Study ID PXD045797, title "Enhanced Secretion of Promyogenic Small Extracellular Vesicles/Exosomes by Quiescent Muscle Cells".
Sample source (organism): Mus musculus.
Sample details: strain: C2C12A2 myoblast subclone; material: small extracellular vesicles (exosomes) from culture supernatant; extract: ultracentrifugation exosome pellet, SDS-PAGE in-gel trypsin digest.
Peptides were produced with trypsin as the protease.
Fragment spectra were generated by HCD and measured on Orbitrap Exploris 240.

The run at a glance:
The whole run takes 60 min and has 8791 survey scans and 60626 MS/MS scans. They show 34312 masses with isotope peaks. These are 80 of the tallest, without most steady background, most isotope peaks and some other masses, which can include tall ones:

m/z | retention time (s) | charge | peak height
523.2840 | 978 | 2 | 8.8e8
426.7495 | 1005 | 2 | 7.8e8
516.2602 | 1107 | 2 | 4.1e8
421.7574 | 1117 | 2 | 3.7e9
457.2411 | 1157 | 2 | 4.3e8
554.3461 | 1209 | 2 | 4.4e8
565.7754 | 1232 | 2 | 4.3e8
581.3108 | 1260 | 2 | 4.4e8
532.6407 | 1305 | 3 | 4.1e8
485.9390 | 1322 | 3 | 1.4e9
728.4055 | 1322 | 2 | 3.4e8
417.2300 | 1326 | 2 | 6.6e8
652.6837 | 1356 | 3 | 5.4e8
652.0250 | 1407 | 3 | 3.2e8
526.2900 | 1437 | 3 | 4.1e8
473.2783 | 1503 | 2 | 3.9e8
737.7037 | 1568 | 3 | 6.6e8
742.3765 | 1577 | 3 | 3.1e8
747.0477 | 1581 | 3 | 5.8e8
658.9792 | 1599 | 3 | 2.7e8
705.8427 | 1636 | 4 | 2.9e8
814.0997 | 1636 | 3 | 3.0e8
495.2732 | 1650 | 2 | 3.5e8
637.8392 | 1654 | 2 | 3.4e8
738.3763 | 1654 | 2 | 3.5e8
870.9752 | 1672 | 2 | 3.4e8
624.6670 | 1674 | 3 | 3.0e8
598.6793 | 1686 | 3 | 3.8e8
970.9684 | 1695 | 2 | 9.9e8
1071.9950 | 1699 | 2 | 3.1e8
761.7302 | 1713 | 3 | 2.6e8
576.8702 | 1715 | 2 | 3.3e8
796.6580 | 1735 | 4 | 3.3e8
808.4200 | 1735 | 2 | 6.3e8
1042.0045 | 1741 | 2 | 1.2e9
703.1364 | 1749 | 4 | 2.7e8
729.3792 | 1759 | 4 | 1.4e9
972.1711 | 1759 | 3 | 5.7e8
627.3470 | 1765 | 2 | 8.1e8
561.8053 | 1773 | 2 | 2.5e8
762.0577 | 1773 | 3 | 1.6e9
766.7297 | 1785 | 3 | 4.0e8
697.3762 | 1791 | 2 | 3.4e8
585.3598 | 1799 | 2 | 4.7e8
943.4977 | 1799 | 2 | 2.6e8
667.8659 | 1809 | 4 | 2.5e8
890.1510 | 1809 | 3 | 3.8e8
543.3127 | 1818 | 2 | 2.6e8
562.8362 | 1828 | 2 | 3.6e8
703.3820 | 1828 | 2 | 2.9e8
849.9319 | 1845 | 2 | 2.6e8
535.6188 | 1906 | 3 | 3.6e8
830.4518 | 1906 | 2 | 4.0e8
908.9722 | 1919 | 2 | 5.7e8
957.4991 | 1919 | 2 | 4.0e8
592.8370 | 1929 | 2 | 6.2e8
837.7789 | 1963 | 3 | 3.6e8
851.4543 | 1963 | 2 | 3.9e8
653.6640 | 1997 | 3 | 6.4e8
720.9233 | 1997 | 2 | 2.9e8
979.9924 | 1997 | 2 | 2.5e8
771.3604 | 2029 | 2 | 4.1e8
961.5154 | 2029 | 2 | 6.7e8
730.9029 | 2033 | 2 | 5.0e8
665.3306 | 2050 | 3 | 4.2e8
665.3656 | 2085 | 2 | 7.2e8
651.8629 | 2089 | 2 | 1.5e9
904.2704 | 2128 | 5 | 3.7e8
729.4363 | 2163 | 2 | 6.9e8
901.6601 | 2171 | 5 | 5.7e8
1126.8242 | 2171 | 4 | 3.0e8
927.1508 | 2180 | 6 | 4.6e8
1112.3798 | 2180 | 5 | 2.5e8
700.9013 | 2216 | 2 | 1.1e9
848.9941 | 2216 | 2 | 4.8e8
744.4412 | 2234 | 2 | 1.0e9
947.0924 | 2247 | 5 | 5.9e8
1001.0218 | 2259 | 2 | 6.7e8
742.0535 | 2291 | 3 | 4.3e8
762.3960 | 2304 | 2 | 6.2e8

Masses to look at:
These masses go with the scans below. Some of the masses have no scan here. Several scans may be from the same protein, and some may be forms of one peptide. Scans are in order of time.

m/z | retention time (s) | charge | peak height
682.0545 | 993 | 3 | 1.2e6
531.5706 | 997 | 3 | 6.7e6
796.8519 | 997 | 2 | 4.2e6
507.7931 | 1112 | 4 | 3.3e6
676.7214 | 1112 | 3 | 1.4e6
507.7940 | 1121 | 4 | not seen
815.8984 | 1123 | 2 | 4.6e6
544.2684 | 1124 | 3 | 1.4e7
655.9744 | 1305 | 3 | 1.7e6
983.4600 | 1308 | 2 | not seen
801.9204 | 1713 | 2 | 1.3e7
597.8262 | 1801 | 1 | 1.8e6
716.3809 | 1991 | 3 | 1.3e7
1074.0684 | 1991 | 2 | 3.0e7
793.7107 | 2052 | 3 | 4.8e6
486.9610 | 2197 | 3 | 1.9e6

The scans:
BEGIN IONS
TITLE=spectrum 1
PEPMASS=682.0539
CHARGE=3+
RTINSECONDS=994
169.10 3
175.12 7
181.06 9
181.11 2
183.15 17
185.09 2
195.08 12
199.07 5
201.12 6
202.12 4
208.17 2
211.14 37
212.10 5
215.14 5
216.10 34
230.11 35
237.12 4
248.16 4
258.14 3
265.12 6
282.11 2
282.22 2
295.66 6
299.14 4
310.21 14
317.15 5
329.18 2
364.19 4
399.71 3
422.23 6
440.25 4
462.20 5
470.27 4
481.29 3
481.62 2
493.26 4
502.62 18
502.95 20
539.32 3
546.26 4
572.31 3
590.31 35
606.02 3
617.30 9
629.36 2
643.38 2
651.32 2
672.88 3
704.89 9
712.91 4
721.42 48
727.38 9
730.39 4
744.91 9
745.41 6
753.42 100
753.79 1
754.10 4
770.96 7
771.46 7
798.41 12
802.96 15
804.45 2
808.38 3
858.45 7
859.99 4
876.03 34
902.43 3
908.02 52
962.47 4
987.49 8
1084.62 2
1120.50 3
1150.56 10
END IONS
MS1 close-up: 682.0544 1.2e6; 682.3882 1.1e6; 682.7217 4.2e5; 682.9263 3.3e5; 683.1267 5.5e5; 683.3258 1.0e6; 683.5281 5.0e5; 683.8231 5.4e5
Possible peptides:
#1 TQPLVPPAAM(ox)KPQRPLQR - strong, 90%
Protein: Olfactomedin-like protein 2B (Olfml2b, Q3V1G4)
Ions assigned: {"y1": 175.12, "a2": 202.12, "b2-H2O": 212.10, "b2": 230.11, "int PLV": 310.21, "b4": 440.25, "b5": 539.32, "y12^2": 704.89, "y13-CH4SO^2": 721.42, "y13-NH3^2": 744.91, "y13^2": 753.42, "y14-CH4SO^2": 770.96, "y14-CH4SO^2 isotope": 771.46, "y14^2": 802.96, "y16-CH4SO^2": 876.03, "y16^2": 908.02}

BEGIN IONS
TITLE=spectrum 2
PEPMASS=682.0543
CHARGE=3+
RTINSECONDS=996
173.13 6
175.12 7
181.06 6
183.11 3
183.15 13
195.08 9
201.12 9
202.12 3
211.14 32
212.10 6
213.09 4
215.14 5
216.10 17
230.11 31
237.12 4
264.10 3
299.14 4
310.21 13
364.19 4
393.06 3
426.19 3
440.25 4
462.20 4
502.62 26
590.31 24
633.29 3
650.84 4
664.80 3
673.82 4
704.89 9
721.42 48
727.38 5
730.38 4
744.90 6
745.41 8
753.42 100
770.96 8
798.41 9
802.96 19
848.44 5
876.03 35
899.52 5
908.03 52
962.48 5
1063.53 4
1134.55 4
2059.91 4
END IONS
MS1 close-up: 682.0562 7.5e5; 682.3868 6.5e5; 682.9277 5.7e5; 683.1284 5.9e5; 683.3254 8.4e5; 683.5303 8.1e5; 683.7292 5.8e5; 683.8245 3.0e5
The same precursor as scan 1 and at about the same time. Recurring here: that scan's b2, b4, y1, y12^2, y13^2, y14^2 and y16^2.
Possible peptides:
#1 TQPLVPPAAM(ox)KPQRPLQR - strong, 90%
Protein: Olfactomedin-like protein 2B (Olfml2b, Q3V1G4)
Ions assigned: {"y1": 175.12, "int PL-CO": 183.15, "a2": 202.12, "int PL": 211.14, "b2-H2O": 212.10, "b2-NH3": 213.09, "b2": 230.11, "int PLV": 310.21, "b4": 440.25, "y12^2": 704.89, "y13-CH4SO^2": 721.42, "y13^2": 753.42, "y14-CH4SO^2": 770.96, "y14^2": 802.96, "y16-CH4SO^2": 876.03, "y16-NH3^2": 899.52, "y16^2": 908.03}

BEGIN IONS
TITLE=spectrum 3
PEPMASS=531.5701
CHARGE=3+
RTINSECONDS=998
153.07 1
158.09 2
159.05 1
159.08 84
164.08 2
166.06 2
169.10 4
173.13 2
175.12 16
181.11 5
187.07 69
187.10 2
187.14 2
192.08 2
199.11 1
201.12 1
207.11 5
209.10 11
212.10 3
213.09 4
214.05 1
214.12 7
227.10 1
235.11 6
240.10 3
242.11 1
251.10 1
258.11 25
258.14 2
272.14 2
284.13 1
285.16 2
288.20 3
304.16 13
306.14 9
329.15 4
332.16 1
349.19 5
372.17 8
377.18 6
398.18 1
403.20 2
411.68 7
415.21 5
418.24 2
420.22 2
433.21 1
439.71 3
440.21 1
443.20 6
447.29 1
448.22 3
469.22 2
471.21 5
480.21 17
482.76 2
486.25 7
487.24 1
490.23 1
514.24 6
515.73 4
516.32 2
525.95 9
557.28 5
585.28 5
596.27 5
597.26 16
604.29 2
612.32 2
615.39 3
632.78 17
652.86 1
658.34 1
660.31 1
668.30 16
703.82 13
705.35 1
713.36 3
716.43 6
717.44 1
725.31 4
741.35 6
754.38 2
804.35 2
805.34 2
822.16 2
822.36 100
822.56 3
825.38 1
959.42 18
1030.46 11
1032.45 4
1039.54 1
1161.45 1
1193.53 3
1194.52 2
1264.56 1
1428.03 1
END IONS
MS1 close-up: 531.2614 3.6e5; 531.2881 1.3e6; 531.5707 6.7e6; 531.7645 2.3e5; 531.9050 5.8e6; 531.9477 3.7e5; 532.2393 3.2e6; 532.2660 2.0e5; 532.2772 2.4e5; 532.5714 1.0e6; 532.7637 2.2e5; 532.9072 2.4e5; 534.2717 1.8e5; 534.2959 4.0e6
Possible peptides:
#1 DAAAAYAHPEYEER - very strong, 99%
Protein: Olfactomedin-like protein 2B (Olfml2b, Q3V1G4)
Ions assigned: {"y1-NH3": 158.09, "a2": 159.08, "y1": 175.12, "int AH-CO": 181.11, "b2": 187.07, "int PE-CO": 199.11, "int AY-CO": 207.11, "int AH": 209.10, "int AAA": 214.12, "int PE": 227.10, "int AY": 235.11, "b3-H2O": 240.10, "b3": 258.11, "int AAAA": 285.16, "y2": 304.16, "int AAY": 306.14, "b4": 329.15, "int YAH": 372.17, "int AAAY": 377.18, "y6^2": 411.68, "y3": 433.21, "int AYAH": 443.20, "int YAHP": 469.22, "y7-H2O^2": 471.21, "y7^2": 480.21, "y8^2": 515.73, "y4": 596.27, "y9^2": 597.26, "y10^2": 632.78, "y11^2": 668.30, "y12^2": 703.82, "y5": 725.31, "y6-H2O": 804.35, "y6-NH3": 805.34, "y6": 822.36, "y7": 959.42, "y8": 1030.46, "y9": 1193.53, "y10": 1264.56}

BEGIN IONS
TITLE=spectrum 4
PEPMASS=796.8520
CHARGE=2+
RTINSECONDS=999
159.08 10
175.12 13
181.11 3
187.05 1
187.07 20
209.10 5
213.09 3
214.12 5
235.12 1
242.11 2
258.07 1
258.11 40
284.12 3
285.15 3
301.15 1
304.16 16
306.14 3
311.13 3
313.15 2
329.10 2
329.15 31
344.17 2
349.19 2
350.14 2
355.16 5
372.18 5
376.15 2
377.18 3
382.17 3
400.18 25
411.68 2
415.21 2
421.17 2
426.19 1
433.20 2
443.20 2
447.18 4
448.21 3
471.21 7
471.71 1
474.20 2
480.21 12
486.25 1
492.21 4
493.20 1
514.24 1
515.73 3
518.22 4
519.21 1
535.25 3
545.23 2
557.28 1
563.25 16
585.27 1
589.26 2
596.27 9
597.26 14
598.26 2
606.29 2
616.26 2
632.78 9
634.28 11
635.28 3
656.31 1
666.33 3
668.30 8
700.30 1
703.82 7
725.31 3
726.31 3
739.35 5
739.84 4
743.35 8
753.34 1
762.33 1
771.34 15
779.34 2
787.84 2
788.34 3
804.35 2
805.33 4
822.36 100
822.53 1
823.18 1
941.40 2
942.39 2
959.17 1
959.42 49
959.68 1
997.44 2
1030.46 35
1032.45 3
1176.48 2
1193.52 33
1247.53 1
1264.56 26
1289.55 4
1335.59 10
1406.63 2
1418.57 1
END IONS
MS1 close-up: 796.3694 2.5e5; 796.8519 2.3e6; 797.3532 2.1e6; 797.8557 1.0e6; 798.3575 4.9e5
The same neutral mass as scan 3, at another charge and at about the same time. Recurring here: scan 3's y8, y8^2, y9, y9^2, y10, y10^2, y11^2 and y12^2.
Possible peptides:
#1 DAAAAYAHPEYEER - very strong, 99%
Protein: Olfactomedin-like protein 2B (Olfml2b, Q3V1G4)
Ions assigned: {"a2": 159.08, "y1": 175.12, "int AH-CO": 181.11, "b2": 187.07, "int AH": 209.10, "int AAA": 214.12, "int HP": 235.12, "b3": 258.11, "int AAAA": 285.15, "a4": 301.15, "y2": 304.16, "int AAY": 306.14, "b4-H2O": 311.13, "b4": 329.15, "int AAAY": 377.18, "b5-H2O": 382.17, "b5": 400.18, "y3": 433.20, "int AYAH": 443.20, "y7-H2O^2": 471.21, "y7^2": 480.21, "y8^2": 515.73, "int PEYE": 519.21, "a6": 535.25, "b6-H2O": 545.23, "b6": 563.25, "y4": 596.27, "y9^2": 597.26, "a7": 606.29, "y10^2": 632.78, "b7": 634.28, "y11^2": 668.30, "y12^2": 703.82, "y5": 725.31, "a8": 743.35, "b8": 771.34, "prec-NH3^2": 788.34, "y6-H2O": 804.35, "y6-NH3": 805.33, "y6": 822.36, "y7-H2O": 941.40, "y7-NH3": 942.39, "y7": 959.42, "b10": 997.44, "y8": 1030.46, "y9": 1193.52, "y10-NH3": 1247.53, "y10": 1264.56, "b12": 1289.55, "y11": 1335.59, "y12": 1406.63, "b13": 1418.57}

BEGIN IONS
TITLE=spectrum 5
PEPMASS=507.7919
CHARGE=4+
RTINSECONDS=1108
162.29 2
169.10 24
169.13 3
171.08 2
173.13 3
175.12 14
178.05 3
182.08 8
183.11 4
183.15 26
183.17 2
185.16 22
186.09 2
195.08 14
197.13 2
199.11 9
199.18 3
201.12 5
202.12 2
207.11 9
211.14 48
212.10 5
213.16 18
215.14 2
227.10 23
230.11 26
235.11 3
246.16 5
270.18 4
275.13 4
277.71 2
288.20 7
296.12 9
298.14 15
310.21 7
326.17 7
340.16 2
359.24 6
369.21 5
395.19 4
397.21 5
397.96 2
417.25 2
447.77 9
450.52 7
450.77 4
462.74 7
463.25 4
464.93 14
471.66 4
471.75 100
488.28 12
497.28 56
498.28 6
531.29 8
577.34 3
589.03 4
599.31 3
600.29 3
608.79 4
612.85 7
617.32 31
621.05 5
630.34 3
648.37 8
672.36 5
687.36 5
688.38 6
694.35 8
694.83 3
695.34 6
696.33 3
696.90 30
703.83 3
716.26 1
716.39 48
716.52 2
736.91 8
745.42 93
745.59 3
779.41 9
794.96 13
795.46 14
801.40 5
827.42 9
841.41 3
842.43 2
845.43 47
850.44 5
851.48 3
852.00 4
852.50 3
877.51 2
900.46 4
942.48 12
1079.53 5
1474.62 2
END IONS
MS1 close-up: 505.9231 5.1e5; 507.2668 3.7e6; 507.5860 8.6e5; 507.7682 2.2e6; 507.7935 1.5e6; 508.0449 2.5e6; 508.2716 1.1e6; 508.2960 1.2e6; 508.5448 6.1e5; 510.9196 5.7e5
Compared with scan 1, the neutral mass is about 16.00 Da lighter. Recurring here: that scan's b2 and y1. Moved by the same mass, divided by the ion's charge: scan 1's y12^2 to 696.90, y13^2 to 745.42, y14^2 to 794.96.
Possible peptides:
#1 TQPLVPPAAMKPQRPLQR - very strong, 99%
Protein: Olfactomedin-like protein 2B (Olfml2b, Q3V1G4)
Ions assigned: {"y1": 175.12, "a2": 202.12, "b2-H2O": 212.10, "b2": 230.11, "int PLV": 310.21, "y7^2": 447.77, "y16^4": 450.52, "y16^4 isotope": 450.77, "y12^3": 464.93, "y13^3": 497.28, "y9^2": 577.34, "y10^2": 612.85, "y11^2": 648.37, "y12-NH3^2": 688.38, "y12^2": 696.90, "b7-NH3": 716.39, "y13-NH3^2": 736.91, "y13^2": 745.42, "y14^2": 794.96, "y14^2 isotope": 795.46, "y7-NH3": 877.51}
Probable co-eluting peptide: APEVEELAR (2+), giving b2 169.10, y2 246.16, b3 298.14, y3 359.24, b4 397.21, y4 488.28, y5 617.32, y7 845.43

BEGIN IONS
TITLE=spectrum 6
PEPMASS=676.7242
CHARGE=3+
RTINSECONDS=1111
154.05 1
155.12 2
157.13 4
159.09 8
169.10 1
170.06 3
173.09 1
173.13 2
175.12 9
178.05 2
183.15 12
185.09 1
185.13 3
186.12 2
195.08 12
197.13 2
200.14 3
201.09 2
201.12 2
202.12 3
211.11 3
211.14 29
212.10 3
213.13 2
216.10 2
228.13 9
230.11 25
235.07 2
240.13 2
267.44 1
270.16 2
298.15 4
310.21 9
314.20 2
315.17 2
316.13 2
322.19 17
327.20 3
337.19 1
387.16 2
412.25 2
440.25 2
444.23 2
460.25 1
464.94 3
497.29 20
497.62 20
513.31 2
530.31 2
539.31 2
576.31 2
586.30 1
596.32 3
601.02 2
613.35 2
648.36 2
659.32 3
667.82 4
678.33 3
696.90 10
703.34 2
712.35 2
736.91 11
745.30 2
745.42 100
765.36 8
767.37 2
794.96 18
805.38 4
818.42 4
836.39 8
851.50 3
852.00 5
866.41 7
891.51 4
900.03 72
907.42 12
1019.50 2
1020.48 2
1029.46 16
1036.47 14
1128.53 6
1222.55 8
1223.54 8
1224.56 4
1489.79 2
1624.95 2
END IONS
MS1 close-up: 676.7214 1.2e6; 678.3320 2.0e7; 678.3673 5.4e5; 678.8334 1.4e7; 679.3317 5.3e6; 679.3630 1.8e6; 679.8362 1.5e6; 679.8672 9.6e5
The same neutral mass as scan 5, at another charge and at about the same time. The peaks in common include that scan's b2, y1, y12^2, y13^2 and y14^2.
Possible peptides:
#1 TQPLVPPAAMKPQRPLQR - strong, 90%
Protein: Olfactomedin-like protein 2B (Olfml2b, Q3V1G4)
Ions assigned: {"int PA": 169.10, "y1": 175.12, "int PL-CO": 183.15, "int VP": 197.13, "a2": 202.12, "int PL": 211.14, "b2-H2O": 212.10, "b2": 230.11, "int PAA": 240.13, "int PLV": 310.21, "int PPAA": 337.19, "a4": 412.25, "b4": 440.25, "y4": 513.31, "b5": 539.31, "int PPAAMK": 596.32, "y12^2": 696.90, "y13-NH3^2": 736.91, "y13^2": 745.42, "y14^2": 794.96, "y15^2": 851.50, "y15^2 isotope": 852.00, "y16-NH3^2": 891.51, "y16^2": 900.03}

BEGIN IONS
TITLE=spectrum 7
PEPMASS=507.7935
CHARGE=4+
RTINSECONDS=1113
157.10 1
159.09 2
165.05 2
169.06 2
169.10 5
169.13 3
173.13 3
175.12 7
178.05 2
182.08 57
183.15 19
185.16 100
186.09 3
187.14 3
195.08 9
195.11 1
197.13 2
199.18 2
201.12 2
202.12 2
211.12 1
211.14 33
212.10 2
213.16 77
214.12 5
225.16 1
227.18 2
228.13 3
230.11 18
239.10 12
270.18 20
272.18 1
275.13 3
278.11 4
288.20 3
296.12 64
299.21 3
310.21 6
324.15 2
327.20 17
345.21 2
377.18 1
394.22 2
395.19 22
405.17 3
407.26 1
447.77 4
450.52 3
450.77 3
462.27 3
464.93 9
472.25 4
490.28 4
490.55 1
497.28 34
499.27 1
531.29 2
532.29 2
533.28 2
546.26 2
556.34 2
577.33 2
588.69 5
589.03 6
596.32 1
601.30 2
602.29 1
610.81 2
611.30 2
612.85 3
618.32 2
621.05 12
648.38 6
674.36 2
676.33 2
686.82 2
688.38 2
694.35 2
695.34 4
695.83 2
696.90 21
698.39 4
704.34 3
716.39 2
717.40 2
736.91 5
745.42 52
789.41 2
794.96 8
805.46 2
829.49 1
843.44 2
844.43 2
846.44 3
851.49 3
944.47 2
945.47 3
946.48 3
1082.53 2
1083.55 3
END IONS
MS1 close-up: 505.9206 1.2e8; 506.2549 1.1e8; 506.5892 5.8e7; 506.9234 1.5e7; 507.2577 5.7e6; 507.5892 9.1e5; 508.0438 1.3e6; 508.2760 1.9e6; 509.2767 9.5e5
Same neutral mass as scan 6, at another charge and at about the same time. The peaks in common include that scan's b2, y1, y12^2, y13^2, y14^2 and y15^2.
Possible peptides:
#1 TQPLVPPAAMKPQRPLQR - very strong, 99%
Protein: Olfactomedin-like protein 2B (Olfml2b, Q3V1G4)
Ions assigned: {"y1": 175.12, "a2": 202.12, "b2-H2O": 212.10, "b2": 230.11, "int PLV": 310.21, "int PLVP": 407.26, "y7^2": 447.77, "y16^4": 450.52, "y16^4 isotope": 450.77, "y12^3": 464.93, "y13^3": 497.28, "int PAAMK": 499.27, "y9^2": 577.33, "int PPAAMK": 596.32, "y10^2": 612.85, "y11^2": 648.38, "y12-NH3^2": 688.38, "y12^2": 696.90, "b7-NH3": 716.39, "y13-NH3^2": 736.91, "y13^2": 745.42, "y14^2": 794.96, "y15^2": 851.49}

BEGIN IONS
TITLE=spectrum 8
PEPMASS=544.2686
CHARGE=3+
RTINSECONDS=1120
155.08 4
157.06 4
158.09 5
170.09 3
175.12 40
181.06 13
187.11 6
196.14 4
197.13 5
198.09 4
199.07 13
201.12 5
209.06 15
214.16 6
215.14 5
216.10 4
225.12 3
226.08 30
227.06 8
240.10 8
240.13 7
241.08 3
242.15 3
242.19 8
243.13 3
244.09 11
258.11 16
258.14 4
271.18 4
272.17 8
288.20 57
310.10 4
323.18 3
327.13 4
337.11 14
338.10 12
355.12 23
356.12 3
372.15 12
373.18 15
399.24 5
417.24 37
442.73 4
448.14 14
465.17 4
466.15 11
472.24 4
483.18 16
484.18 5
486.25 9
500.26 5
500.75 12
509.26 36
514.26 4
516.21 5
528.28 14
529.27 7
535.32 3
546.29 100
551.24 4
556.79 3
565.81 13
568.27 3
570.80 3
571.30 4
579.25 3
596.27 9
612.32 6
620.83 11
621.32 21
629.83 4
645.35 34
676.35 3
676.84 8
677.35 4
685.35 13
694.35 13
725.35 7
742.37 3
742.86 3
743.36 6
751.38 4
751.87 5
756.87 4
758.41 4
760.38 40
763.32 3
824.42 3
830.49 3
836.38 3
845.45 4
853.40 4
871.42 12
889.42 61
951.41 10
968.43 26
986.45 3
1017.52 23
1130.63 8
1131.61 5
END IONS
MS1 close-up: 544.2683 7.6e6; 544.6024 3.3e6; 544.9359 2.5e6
Possible peptides:
#1 ENEQIKEDVEEIR - very strong, 99%
Protein: Olfactomedin-like protein 2B (Olfml2b, Q3V1G4)
Ions assigned: {"y1-NH3": 158.09, "y1": 175.12, "int EI-CO": 215.14, "a2": 216.10, "int EI-H2O": 225.12, "b2-H2O": 226.08, "b2-NH3": 227.06, "int EQ-H2O": 240.10, "int KE-H2O": 240.13, "int IK": 242.19, "int EI": 243.13, "b2": 244.09, "int EQ": 258.11, "int KE": 258.14, "y2-NH3": 271.18, "y2": 288.20, "y5^2": 323.18, "b3-H2O": 355.12, "int NEQ": 372.15, "y3-H2O": 399.24, "y3": 417.24, "int KEDV": 472.24, "b4-H2O": 483.18, "int IKED": 486.25, "y8-H2O^2": 500.26, "y8-NH3^2": 500.75, "y8^2": 509.26, "y4-H2O": 528.28, "y4": 546.29, "y9^2": 565.81, "b5-H2O": 596.27, "y10-H2O^2": 620.83, "y10-NH3^2": 621.32, "y10^2": 629.83, "y5": 645.35, "y11-H2O^2": 685.35, "y11^2": 694.35, "b6-NH3": 725.35, "b6": 742.37, "y12-NH3^2": 742.86, "y12^2": 751.38, "y12^2 isotope": 751.87, "y6": 760.38, "b7-H2O": 853.40, "b7": 871.42, "y7": 889.42, "b8-H2O": 968.43, "y8": 1017.52}

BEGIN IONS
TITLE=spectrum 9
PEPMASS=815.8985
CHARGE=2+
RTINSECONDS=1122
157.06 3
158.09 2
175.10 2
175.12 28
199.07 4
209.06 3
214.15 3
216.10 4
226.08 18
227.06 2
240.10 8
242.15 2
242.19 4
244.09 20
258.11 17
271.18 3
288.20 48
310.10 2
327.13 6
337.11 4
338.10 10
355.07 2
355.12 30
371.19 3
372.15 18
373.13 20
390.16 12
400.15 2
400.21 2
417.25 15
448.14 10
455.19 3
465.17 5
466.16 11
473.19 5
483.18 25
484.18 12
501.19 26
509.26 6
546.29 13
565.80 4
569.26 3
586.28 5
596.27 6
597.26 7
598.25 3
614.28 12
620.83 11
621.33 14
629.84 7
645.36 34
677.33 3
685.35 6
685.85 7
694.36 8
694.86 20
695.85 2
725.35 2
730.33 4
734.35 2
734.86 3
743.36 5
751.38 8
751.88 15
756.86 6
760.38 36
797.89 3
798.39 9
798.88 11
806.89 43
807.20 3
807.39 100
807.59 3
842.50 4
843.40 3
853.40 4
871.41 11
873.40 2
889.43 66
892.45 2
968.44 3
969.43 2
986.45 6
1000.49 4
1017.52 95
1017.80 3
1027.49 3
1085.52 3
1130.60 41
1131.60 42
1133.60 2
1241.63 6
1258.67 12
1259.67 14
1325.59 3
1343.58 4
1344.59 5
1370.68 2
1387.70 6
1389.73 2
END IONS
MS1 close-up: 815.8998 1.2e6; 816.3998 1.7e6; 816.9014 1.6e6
Same neutral mass as scan 8, in a different charge state and at about the same time. Shared peaks include scan 8's y6, y7, y8, y8^2, y9^2, y10^2, y11^2 and y12^2.
Possible peptides:
#1 ENEQIKEDVEEIR - very strong, 99%
Protein: Olfactomedin-like protein 2B (Olfml2b, Q3V1G4)
Ions assigned: {"y1-NH3": 158.09, "y1": 175.12, "a2": 216.10, "b2-H2O": 226.08, "b2-NH3": 227.06, "int EQ-H2O": 240.10, "int IK": 242.19, "b2": 244.09, "int EQ": 258.11, "y2-NH3": 271.18, "y2": 288.20, "b3-H2O": 355.12, "int EQI": 371.19, "int NEQ": 372.15, "b3": 373.13, "y3-NH3": 400.21, "y3": 417.25, "a4": 473.19, "b4-H2O": 483.18, "b4": 501.19, "y8^2": 509.26, "y4": 546.29, "y9^2": 565.80, "a5": 586.28, "b5-H2O": 596.27, "b5-NH3": 597.26, "b5": 614.28, "y10-H2O^2": 620.83, "y10-NH3^2": 621.33, "y10^2": 629.84, "y5": 645.36, "y11-H2O^2": 685.35, "y11-NH3^2": 685.85, "y11^2": 694.36, "b6-NH3": 725.35, "y6-NH3": 743.36, "y12^2": 751.38, "y6": 760.38, "prec-H2O^2": 806.89, "prec-NH3^2": 807.39, "b7-H2O": 853.40, "b7": 871.41, "y7": 889.43, "b8-H2O": 968.44, "b8-NH3": 969.43, "b8": 986.45, "y8-NH3": 1000.49, "y8": 1017.52, "b9": 1085.52, "y9": 1130.60, "y9 isotope": 1131.60, "y10-NH3": 1241.63, "y10": 1258.67, "y10 isotope": 1259.67, "b11-H2O": 1325.59, "b11": 1343.58, "b11 isotope": 1344.59, "y11-NH3": 1370.68, "y11": 1387.70}

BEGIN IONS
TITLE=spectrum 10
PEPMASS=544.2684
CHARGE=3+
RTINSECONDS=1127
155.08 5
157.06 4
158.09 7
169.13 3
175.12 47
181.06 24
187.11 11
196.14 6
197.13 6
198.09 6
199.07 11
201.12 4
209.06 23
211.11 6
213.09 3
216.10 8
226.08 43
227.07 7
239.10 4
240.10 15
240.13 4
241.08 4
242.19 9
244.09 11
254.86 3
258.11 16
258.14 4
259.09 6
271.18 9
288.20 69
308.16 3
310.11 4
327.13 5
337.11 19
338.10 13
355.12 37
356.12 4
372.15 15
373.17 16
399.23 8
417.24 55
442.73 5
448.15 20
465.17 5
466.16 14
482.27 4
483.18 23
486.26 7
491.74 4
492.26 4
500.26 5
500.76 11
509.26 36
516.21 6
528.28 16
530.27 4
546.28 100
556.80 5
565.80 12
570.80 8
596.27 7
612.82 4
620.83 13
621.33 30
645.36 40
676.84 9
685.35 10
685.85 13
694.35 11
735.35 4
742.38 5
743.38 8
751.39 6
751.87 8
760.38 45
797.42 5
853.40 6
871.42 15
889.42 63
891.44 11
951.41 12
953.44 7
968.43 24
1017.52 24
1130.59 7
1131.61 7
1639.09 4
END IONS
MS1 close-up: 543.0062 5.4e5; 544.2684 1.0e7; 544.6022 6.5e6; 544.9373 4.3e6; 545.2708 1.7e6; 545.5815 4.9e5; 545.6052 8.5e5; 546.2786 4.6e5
The same precursor as scan 8 and at about the same time. Shared peaks include scan 8's y5, y6, y7, y8, y8^2, y9^2, y11^2 and y12^2.
Possible peptides:
#1 ENEQIKEDVEEIR - very strong, 99%
Protein: Olfactomedin-like protein 2B (Olfml2b, Q3V1G4)
Ions assigned: {"y1-NH3": 158.09, "y1": 175.12, "a2": 216.10, "b2-H2O": 226.08, "b2-NH3": 227.07, "int EQ-H2O": 240.10, "int IK": 242.19, "b2": 244.09, "int EQ": 258.11, "int EE": 259.09, "y2-NH3": 271.18, "y2": 288.20, "b3-H2O": 355.12, "int NEQ": 372.15, "int KED": 373.17, "y3-H2O": 399.23, "y3": 417.24, "b4-H2O": 483.18, "y8-H2O^2": 500.26, "y8-NH3^2": 500.76, "y8^2": 509.26, "y4-H2O": 528.28, "y9-H2O^2": 556.80, "y9^2": 565.80, "b5-H2O": 596.27, "y10-H2O^2": 620.83, "y10-NH3^2": 621.33, "y5": 645.36, "y11-H2O^2": 685.35, "y11-NH3^2": 685.85, "y11^2": 694.35, "b6": 742.38, "y12^2": 751.39, "y6": 760.38, "b7-H2O": 853.40, "b7": 871.42, "y7": 889.42, "b8-H2O": 968.43, "y8": 1017.52, "y9": 1130.59}

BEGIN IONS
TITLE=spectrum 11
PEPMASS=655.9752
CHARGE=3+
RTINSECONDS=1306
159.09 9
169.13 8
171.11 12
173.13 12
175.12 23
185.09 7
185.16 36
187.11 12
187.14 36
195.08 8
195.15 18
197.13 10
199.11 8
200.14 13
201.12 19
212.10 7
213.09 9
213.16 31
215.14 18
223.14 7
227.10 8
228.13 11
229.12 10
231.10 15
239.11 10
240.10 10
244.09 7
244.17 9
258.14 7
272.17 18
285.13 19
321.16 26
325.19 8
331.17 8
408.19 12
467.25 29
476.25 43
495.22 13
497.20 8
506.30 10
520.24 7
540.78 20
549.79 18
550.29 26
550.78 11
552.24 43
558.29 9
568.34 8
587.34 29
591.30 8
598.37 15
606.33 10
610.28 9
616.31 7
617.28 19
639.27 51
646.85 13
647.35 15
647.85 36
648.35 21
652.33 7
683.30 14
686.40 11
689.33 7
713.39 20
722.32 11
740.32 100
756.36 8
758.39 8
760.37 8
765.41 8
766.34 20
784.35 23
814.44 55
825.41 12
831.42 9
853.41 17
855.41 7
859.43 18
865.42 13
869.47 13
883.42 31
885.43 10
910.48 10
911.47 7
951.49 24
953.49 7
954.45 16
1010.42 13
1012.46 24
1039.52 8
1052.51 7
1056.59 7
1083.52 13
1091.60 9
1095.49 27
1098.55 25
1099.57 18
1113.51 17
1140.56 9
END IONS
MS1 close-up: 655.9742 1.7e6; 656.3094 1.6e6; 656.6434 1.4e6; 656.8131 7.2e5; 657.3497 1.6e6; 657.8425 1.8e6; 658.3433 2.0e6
Possible peptides:
#1 KEDFYTVETITSGSSC(pam)K - very strong, 99%
Protein: Olfactomedin-like protein 2B (Olfml2b, Q3V1G4)
Ions assigned: {"b2": 258.14, "y2": 321.16, "y3": 408.19, "y4": 495.22, "b4": 520.24, "y5": 552.24, "y6": 639.27, "b5": 683.30, "y7-H2O": 722.32, "y7": 740.32, "a6": 756.36, "b6-H2O": 766.34, "b6": 784.35, "y8": 853.41, "b7-H2O": 865.42, "b7": 883.42, "y9": 954.45, "b8": 1012.46, "b9-H2O": 1095.49, "b9": 1113.51}
Probable co-eluting peptide: VLFHTDLVNPR (2+), giving y1 175.12, b2 213.16, y2 272.17, y5 598.37, y6 713.39, y7 814.44, y8 951.49

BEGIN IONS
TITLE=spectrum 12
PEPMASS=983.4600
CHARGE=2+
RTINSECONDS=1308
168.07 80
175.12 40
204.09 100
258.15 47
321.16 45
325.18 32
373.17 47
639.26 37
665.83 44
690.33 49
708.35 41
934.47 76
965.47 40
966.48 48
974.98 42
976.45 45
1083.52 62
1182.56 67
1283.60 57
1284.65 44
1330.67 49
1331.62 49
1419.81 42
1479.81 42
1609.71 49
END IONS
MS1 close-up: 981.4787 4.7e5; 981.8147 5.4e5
Possible peptides:
#1 KEDFYTVETITSGSSC(pam)K - strong, 90%
Protein: Olfactomedin-like protein 2B (Olfml2b, Q3V1G4)
Ions assigned: {"b2": 258.15, "y2": 321.16, "b3": 373.17, "y10": 1083.52, "y11": 1182.56, "y12": 1283.60}

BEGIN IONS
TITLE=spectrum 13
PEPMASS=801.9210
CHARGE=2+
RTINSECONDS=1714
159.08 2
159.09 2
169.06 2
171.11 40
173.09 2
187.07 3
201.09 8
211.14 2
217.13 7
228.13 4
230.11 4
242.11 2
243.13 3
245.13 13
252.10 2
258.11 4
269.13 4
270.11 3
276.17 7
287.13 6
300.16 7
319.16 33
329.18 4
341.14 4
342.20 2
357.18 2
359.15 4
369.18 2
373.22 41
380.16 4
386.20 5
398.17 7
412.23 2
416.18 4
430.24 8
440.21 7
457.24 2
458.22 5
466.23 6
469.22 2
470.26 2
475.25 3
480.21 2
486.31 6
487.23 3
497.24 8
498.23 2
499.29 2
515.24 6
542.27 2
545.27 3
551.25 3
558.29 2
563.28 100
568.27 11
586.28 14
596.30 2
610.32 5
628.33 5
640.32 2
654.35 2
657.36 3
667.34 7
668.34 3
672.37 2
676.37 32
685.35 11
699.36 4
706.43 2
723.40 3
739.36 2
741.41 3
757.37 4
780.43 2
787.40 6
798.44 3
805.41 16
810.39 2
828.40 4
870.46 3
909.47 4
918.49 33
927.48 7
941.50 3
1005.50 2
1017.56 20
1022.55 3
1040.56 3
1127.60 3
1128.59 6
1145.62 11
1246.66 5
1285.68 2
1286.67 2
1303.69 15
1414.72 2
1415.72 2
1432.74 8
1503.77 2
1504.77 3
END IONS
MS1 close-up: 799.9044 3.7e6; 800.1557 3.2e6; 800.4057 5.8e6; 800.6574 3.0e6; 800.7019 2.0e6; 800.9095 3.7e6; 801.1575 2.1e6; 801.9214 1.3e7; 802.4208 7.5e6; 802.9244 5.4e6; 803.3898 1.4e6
Possible peptides:
#1 VAEGTQVLELPFKGD - weak, 50%
#2 VAEGTQVIELPFKGD - weak, 50%
Ions assigned, assuming the first: {"int GT": 159.08, "int EG-H2O": 169.06, "b2": 171.11, "int AE-CO": 173.09, "int EG": 187.07, "int AE": 201.09, "int LP": 211.14, "int PF-CO": 217.13, "int QV": 228.13, "int TQ": 230.11, "int LE": 243.13, "int PF": 245.13, "int AEG": 258.11, "int GTQ-H2O": 269.13, "int FK": 276.17, "int GTQ": 287.13, "b3": 300.16, "y3": 319.16, "a4": 329.18, "int VLE": 342.20, "b4": 357.18, "int AEGT": 359.15, "int PFK": 373.22, "int GTQV": 386.20, "int EGTQ": 416.18, "b5-H2O": 440.21, "b5": 458.22, "y4": 466.23, "int QVLE": 470.26, "int LPFK": 486.31, "y5-H2O": 545.27, "a6": 558.29, "y5": 563.28, "b6-H2O": 568.27, "b6": 586.28, "a7": 657.36, "b7-H2O": 667.34, "y6": 676.37, "b7": 685.35, "b8-H2O": 780.43, "y7-H2O": 787.40, "b8": 798.44, "y7": 805.41, "b9-H2O": 909.47, "y8": 918.49, "b9": 927.48, "y9": 1017.56, "b10-H2O": 1022.55, "b10": 1040.56, "y10-H2O": 1127.60, "y10-NH3": 1128.59, "y10": 1145.62, "y11": 1246.66, "y12-H2O": 1285.68, "y12-NH3": 1286.67, "y12": 1303.69, "y13-H2O": 1414.72, "y13-H2O isotope": 1415.72, "y13": 1432.74, "y14": 1503.77, "y14 isotope": 1504.77}

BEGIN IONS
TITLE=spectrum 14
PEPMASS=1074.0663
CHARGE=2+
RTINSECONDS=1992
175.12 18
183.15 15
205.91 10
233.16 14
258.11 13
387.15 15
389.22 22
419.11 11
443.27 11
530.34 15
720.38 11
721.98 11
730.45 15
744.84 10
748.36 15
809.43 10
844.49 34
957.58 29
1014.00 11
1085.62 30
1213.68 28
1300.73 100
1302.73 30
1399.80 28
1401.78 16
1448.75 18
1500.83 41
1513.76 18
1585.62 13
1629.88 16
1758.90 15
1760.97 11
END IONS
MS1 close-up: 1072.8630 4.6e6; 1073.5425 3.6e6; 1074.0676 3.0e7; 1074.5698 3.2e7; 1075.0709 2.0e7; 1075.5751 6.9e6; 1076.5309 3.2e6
Possible peptides:
#1 FLQEETVSQQINSIELLR - very strong, 99%
Protein: Olfactomedin-like protein 2B (Olfml2b, Q3V1G4)
Ions assigned: {"y1": 175.12, "a2": 233.16, "int QE": 258.11, "int QEE": 387.15, "b3": 389.22, "y4": 530.34, "y6": 730.45, "b6": 748.36, "y7": 844.49, "y8": 957.58, "y9": 1085.62, "y10": 1213.68, "y11": 1300.73, "y12": 1399.80, "y13": 1500.83, "y14": 1629.88, "y15": 1758.90}

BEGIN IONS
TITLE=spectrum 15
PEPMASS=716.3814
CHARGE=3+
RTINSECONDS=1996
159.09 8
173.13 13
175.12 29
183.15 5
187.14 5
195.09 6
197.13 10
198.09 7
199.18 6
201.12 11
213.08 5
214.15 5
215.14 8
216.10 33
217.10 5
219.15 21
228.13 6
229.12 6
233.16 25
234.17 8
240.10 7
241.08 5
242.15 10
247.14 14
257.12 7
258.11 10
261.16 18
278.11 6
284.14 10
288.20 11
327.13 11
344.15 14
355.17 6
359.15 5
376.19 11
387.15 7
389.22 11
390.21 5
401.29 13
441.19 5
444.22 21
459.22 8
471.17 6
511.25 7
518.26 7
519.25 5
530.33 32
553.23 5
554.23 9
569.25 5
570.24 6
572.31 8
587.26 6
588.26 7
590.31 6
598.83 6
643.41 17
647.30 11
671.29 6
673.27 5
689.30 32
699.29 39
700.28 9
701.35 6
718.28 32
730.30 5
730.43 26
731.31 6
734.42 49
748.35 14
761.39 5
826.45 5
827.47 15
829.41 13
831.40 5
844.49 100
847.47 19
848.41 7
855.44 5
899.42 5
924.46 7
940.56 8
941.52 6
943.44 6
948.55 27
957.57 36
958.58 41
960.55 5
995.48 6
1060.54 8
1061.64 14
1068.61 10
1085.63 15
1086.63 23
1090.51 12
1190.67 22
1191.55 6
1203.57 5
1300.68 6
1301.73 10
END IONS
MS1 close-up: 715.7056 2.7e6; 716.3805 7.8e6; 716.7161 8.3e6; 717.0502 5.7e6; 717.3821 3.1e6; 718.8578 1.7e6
Same neutral mass as scan 14, at another charge and at about the same time. The peaks in common include that scan's b3, b6, y1, y4, y6, y7, y8 and y9.
Possible peptides:
#1 FLQEETVSQQINSIELLR - very strong, 99%
Protein: Olfactomedin-like protein 2B (Olfml2b, Q3V1G4)
Ions assigned: {"y1": 175.12, "a2": 233.16, "b2": 261.16, "y2": 288.20, "b3": 389.22, "y3": 401.29, "b4": 518.26, "y4": 530.33, "y10-NH3^2": 598.83, "y5": 643.41, "b5": 647.30, "y6": 730.43, "b6": 748.35, "y7-NH3": 827.47, "b7-H2O": 829.41, "y7": 844.49, "y8": 957.57, "y8 isotope": 958.58, "y9-NH3": 1068.61, "y9": 1085.63}

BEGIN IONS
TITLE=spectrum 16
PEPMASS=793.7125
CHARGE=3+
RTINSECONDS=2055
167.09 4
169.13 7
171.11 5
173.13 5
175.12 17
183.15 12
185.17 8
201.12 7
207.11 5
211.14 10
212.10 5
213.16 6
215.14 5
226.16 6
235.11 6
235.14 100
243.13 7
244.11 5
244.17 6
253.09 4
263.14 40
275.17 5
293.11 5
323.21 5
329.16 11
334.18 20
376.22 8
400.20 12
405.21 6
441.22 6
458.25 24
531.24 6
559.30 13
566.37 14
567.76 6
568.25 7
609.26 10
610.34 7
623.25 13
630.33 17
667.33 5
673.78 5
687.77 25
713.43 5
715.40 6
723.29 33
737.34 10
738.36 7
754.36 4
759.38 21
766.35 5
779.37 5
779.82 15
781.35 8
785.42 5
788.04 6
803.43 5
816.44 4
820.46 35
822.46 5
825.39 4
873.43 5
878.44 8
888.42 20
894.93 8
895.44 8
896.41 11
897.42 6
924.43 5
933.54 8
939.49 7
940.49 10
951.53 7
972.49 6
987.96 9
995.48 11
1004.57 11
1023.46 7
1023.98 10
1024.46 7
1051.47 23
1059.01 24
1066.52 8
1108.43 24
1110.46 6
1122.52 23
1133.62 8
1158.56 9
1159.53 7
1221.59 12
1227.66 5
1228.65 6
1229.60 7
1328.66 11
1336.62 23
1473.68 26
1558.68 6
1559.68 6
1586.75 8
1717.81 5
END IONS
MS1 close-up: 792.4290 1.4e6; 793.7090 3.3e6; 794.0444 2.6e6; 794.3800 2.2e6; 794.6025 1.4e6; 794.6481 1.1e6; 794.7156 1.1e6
Possible peptides:
#1 YVAAWAMLHDVAYEEATPWR - very strong, 99%
Protein: Olfactomedin-like protein 2B (Olfml2b, Q3V1G4)
Ions assigned: {"int VA": 171.11, "y1": 175.12, "a2": 235.14, "int HD": 253.09, "b2": 263.14, "int YE": 293.11, "int AAW": 329.16, "b3": 334.18, "int AAWA": 400.20, "b4": 405.21, "y3-NH3": 441.22, "y3": 458.25, "y4": 559.30, "y5": 630.33, "y12^2": 737.34, "y6": 759.38, "prec-NH3^3": 788.04, "y7": 888.42, "y15^2": 894.93, "y16^2": 987.96, "y17^2": 1023.46, "y8": 1051.47, "y18^2": 1059.01, "y9": 1122.52, "b10": 1158.56, "y10": 1221.59, "b12": 1328.66, "y11": 1336.62, "y12": 1473.68, "y13": 1586.75, "y14": 1717.81}

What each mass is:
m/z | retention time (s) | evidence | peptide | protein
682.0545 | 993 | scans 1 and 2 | TQPLVPPAAM(ox)KPQRPLQR | Olfml2b
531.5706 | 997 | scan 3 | DAAAAYAHPEYEER | Olfml2b
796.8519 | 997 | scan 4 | DAAAAYAHPEYEER | Olfml2b
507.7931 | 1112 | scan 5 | TQPLVPPAAMKPQRPLQR | Olfml2b
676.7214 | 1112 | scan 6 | TQPLVPPAAMKPQRPLQR | Olfml2b
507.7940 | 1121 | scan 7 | TQPLVPPAAMKPQRPLQR | Olfml2b
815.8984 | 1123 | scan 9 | ENEQIKEDVEEIR | Olfml2b
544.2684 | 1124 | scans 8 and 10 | ENEQIKEDVEEIR | Olfml2b
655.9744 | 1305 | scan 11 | KEDFYTVETITSGSSC(pam)K | Olfml2b
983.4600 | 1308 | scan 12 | KEDFYTVETITSGSSC(pam)K | Olfml2b
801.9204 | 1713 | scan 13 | VAEGTQVLELPFKGD (I or L uncertain) | -
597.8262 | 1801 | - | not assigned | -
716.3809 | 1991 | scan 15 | FLQEETVSQQINSIELLR | Olfml2b
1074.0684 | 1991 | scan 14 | FLQEETVSQQINSIELLR | Olfml2b
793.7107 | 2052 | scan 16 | YVAAWAMLHDVAYEEATPWR | Olfml2b
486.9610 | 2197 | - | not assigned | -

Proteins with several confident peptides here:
- Scans 1, 2, 3, 4, 5, 6, 7, 8, 9, 10, 11, 12, 14, 15 and 16: 6 peptides of Olfactomedin-like protein 2B (Olfml2b, Q3V1G4). These scans cover residues 99-115, 191-203, 232-281 and 590-609 of its 746 residues.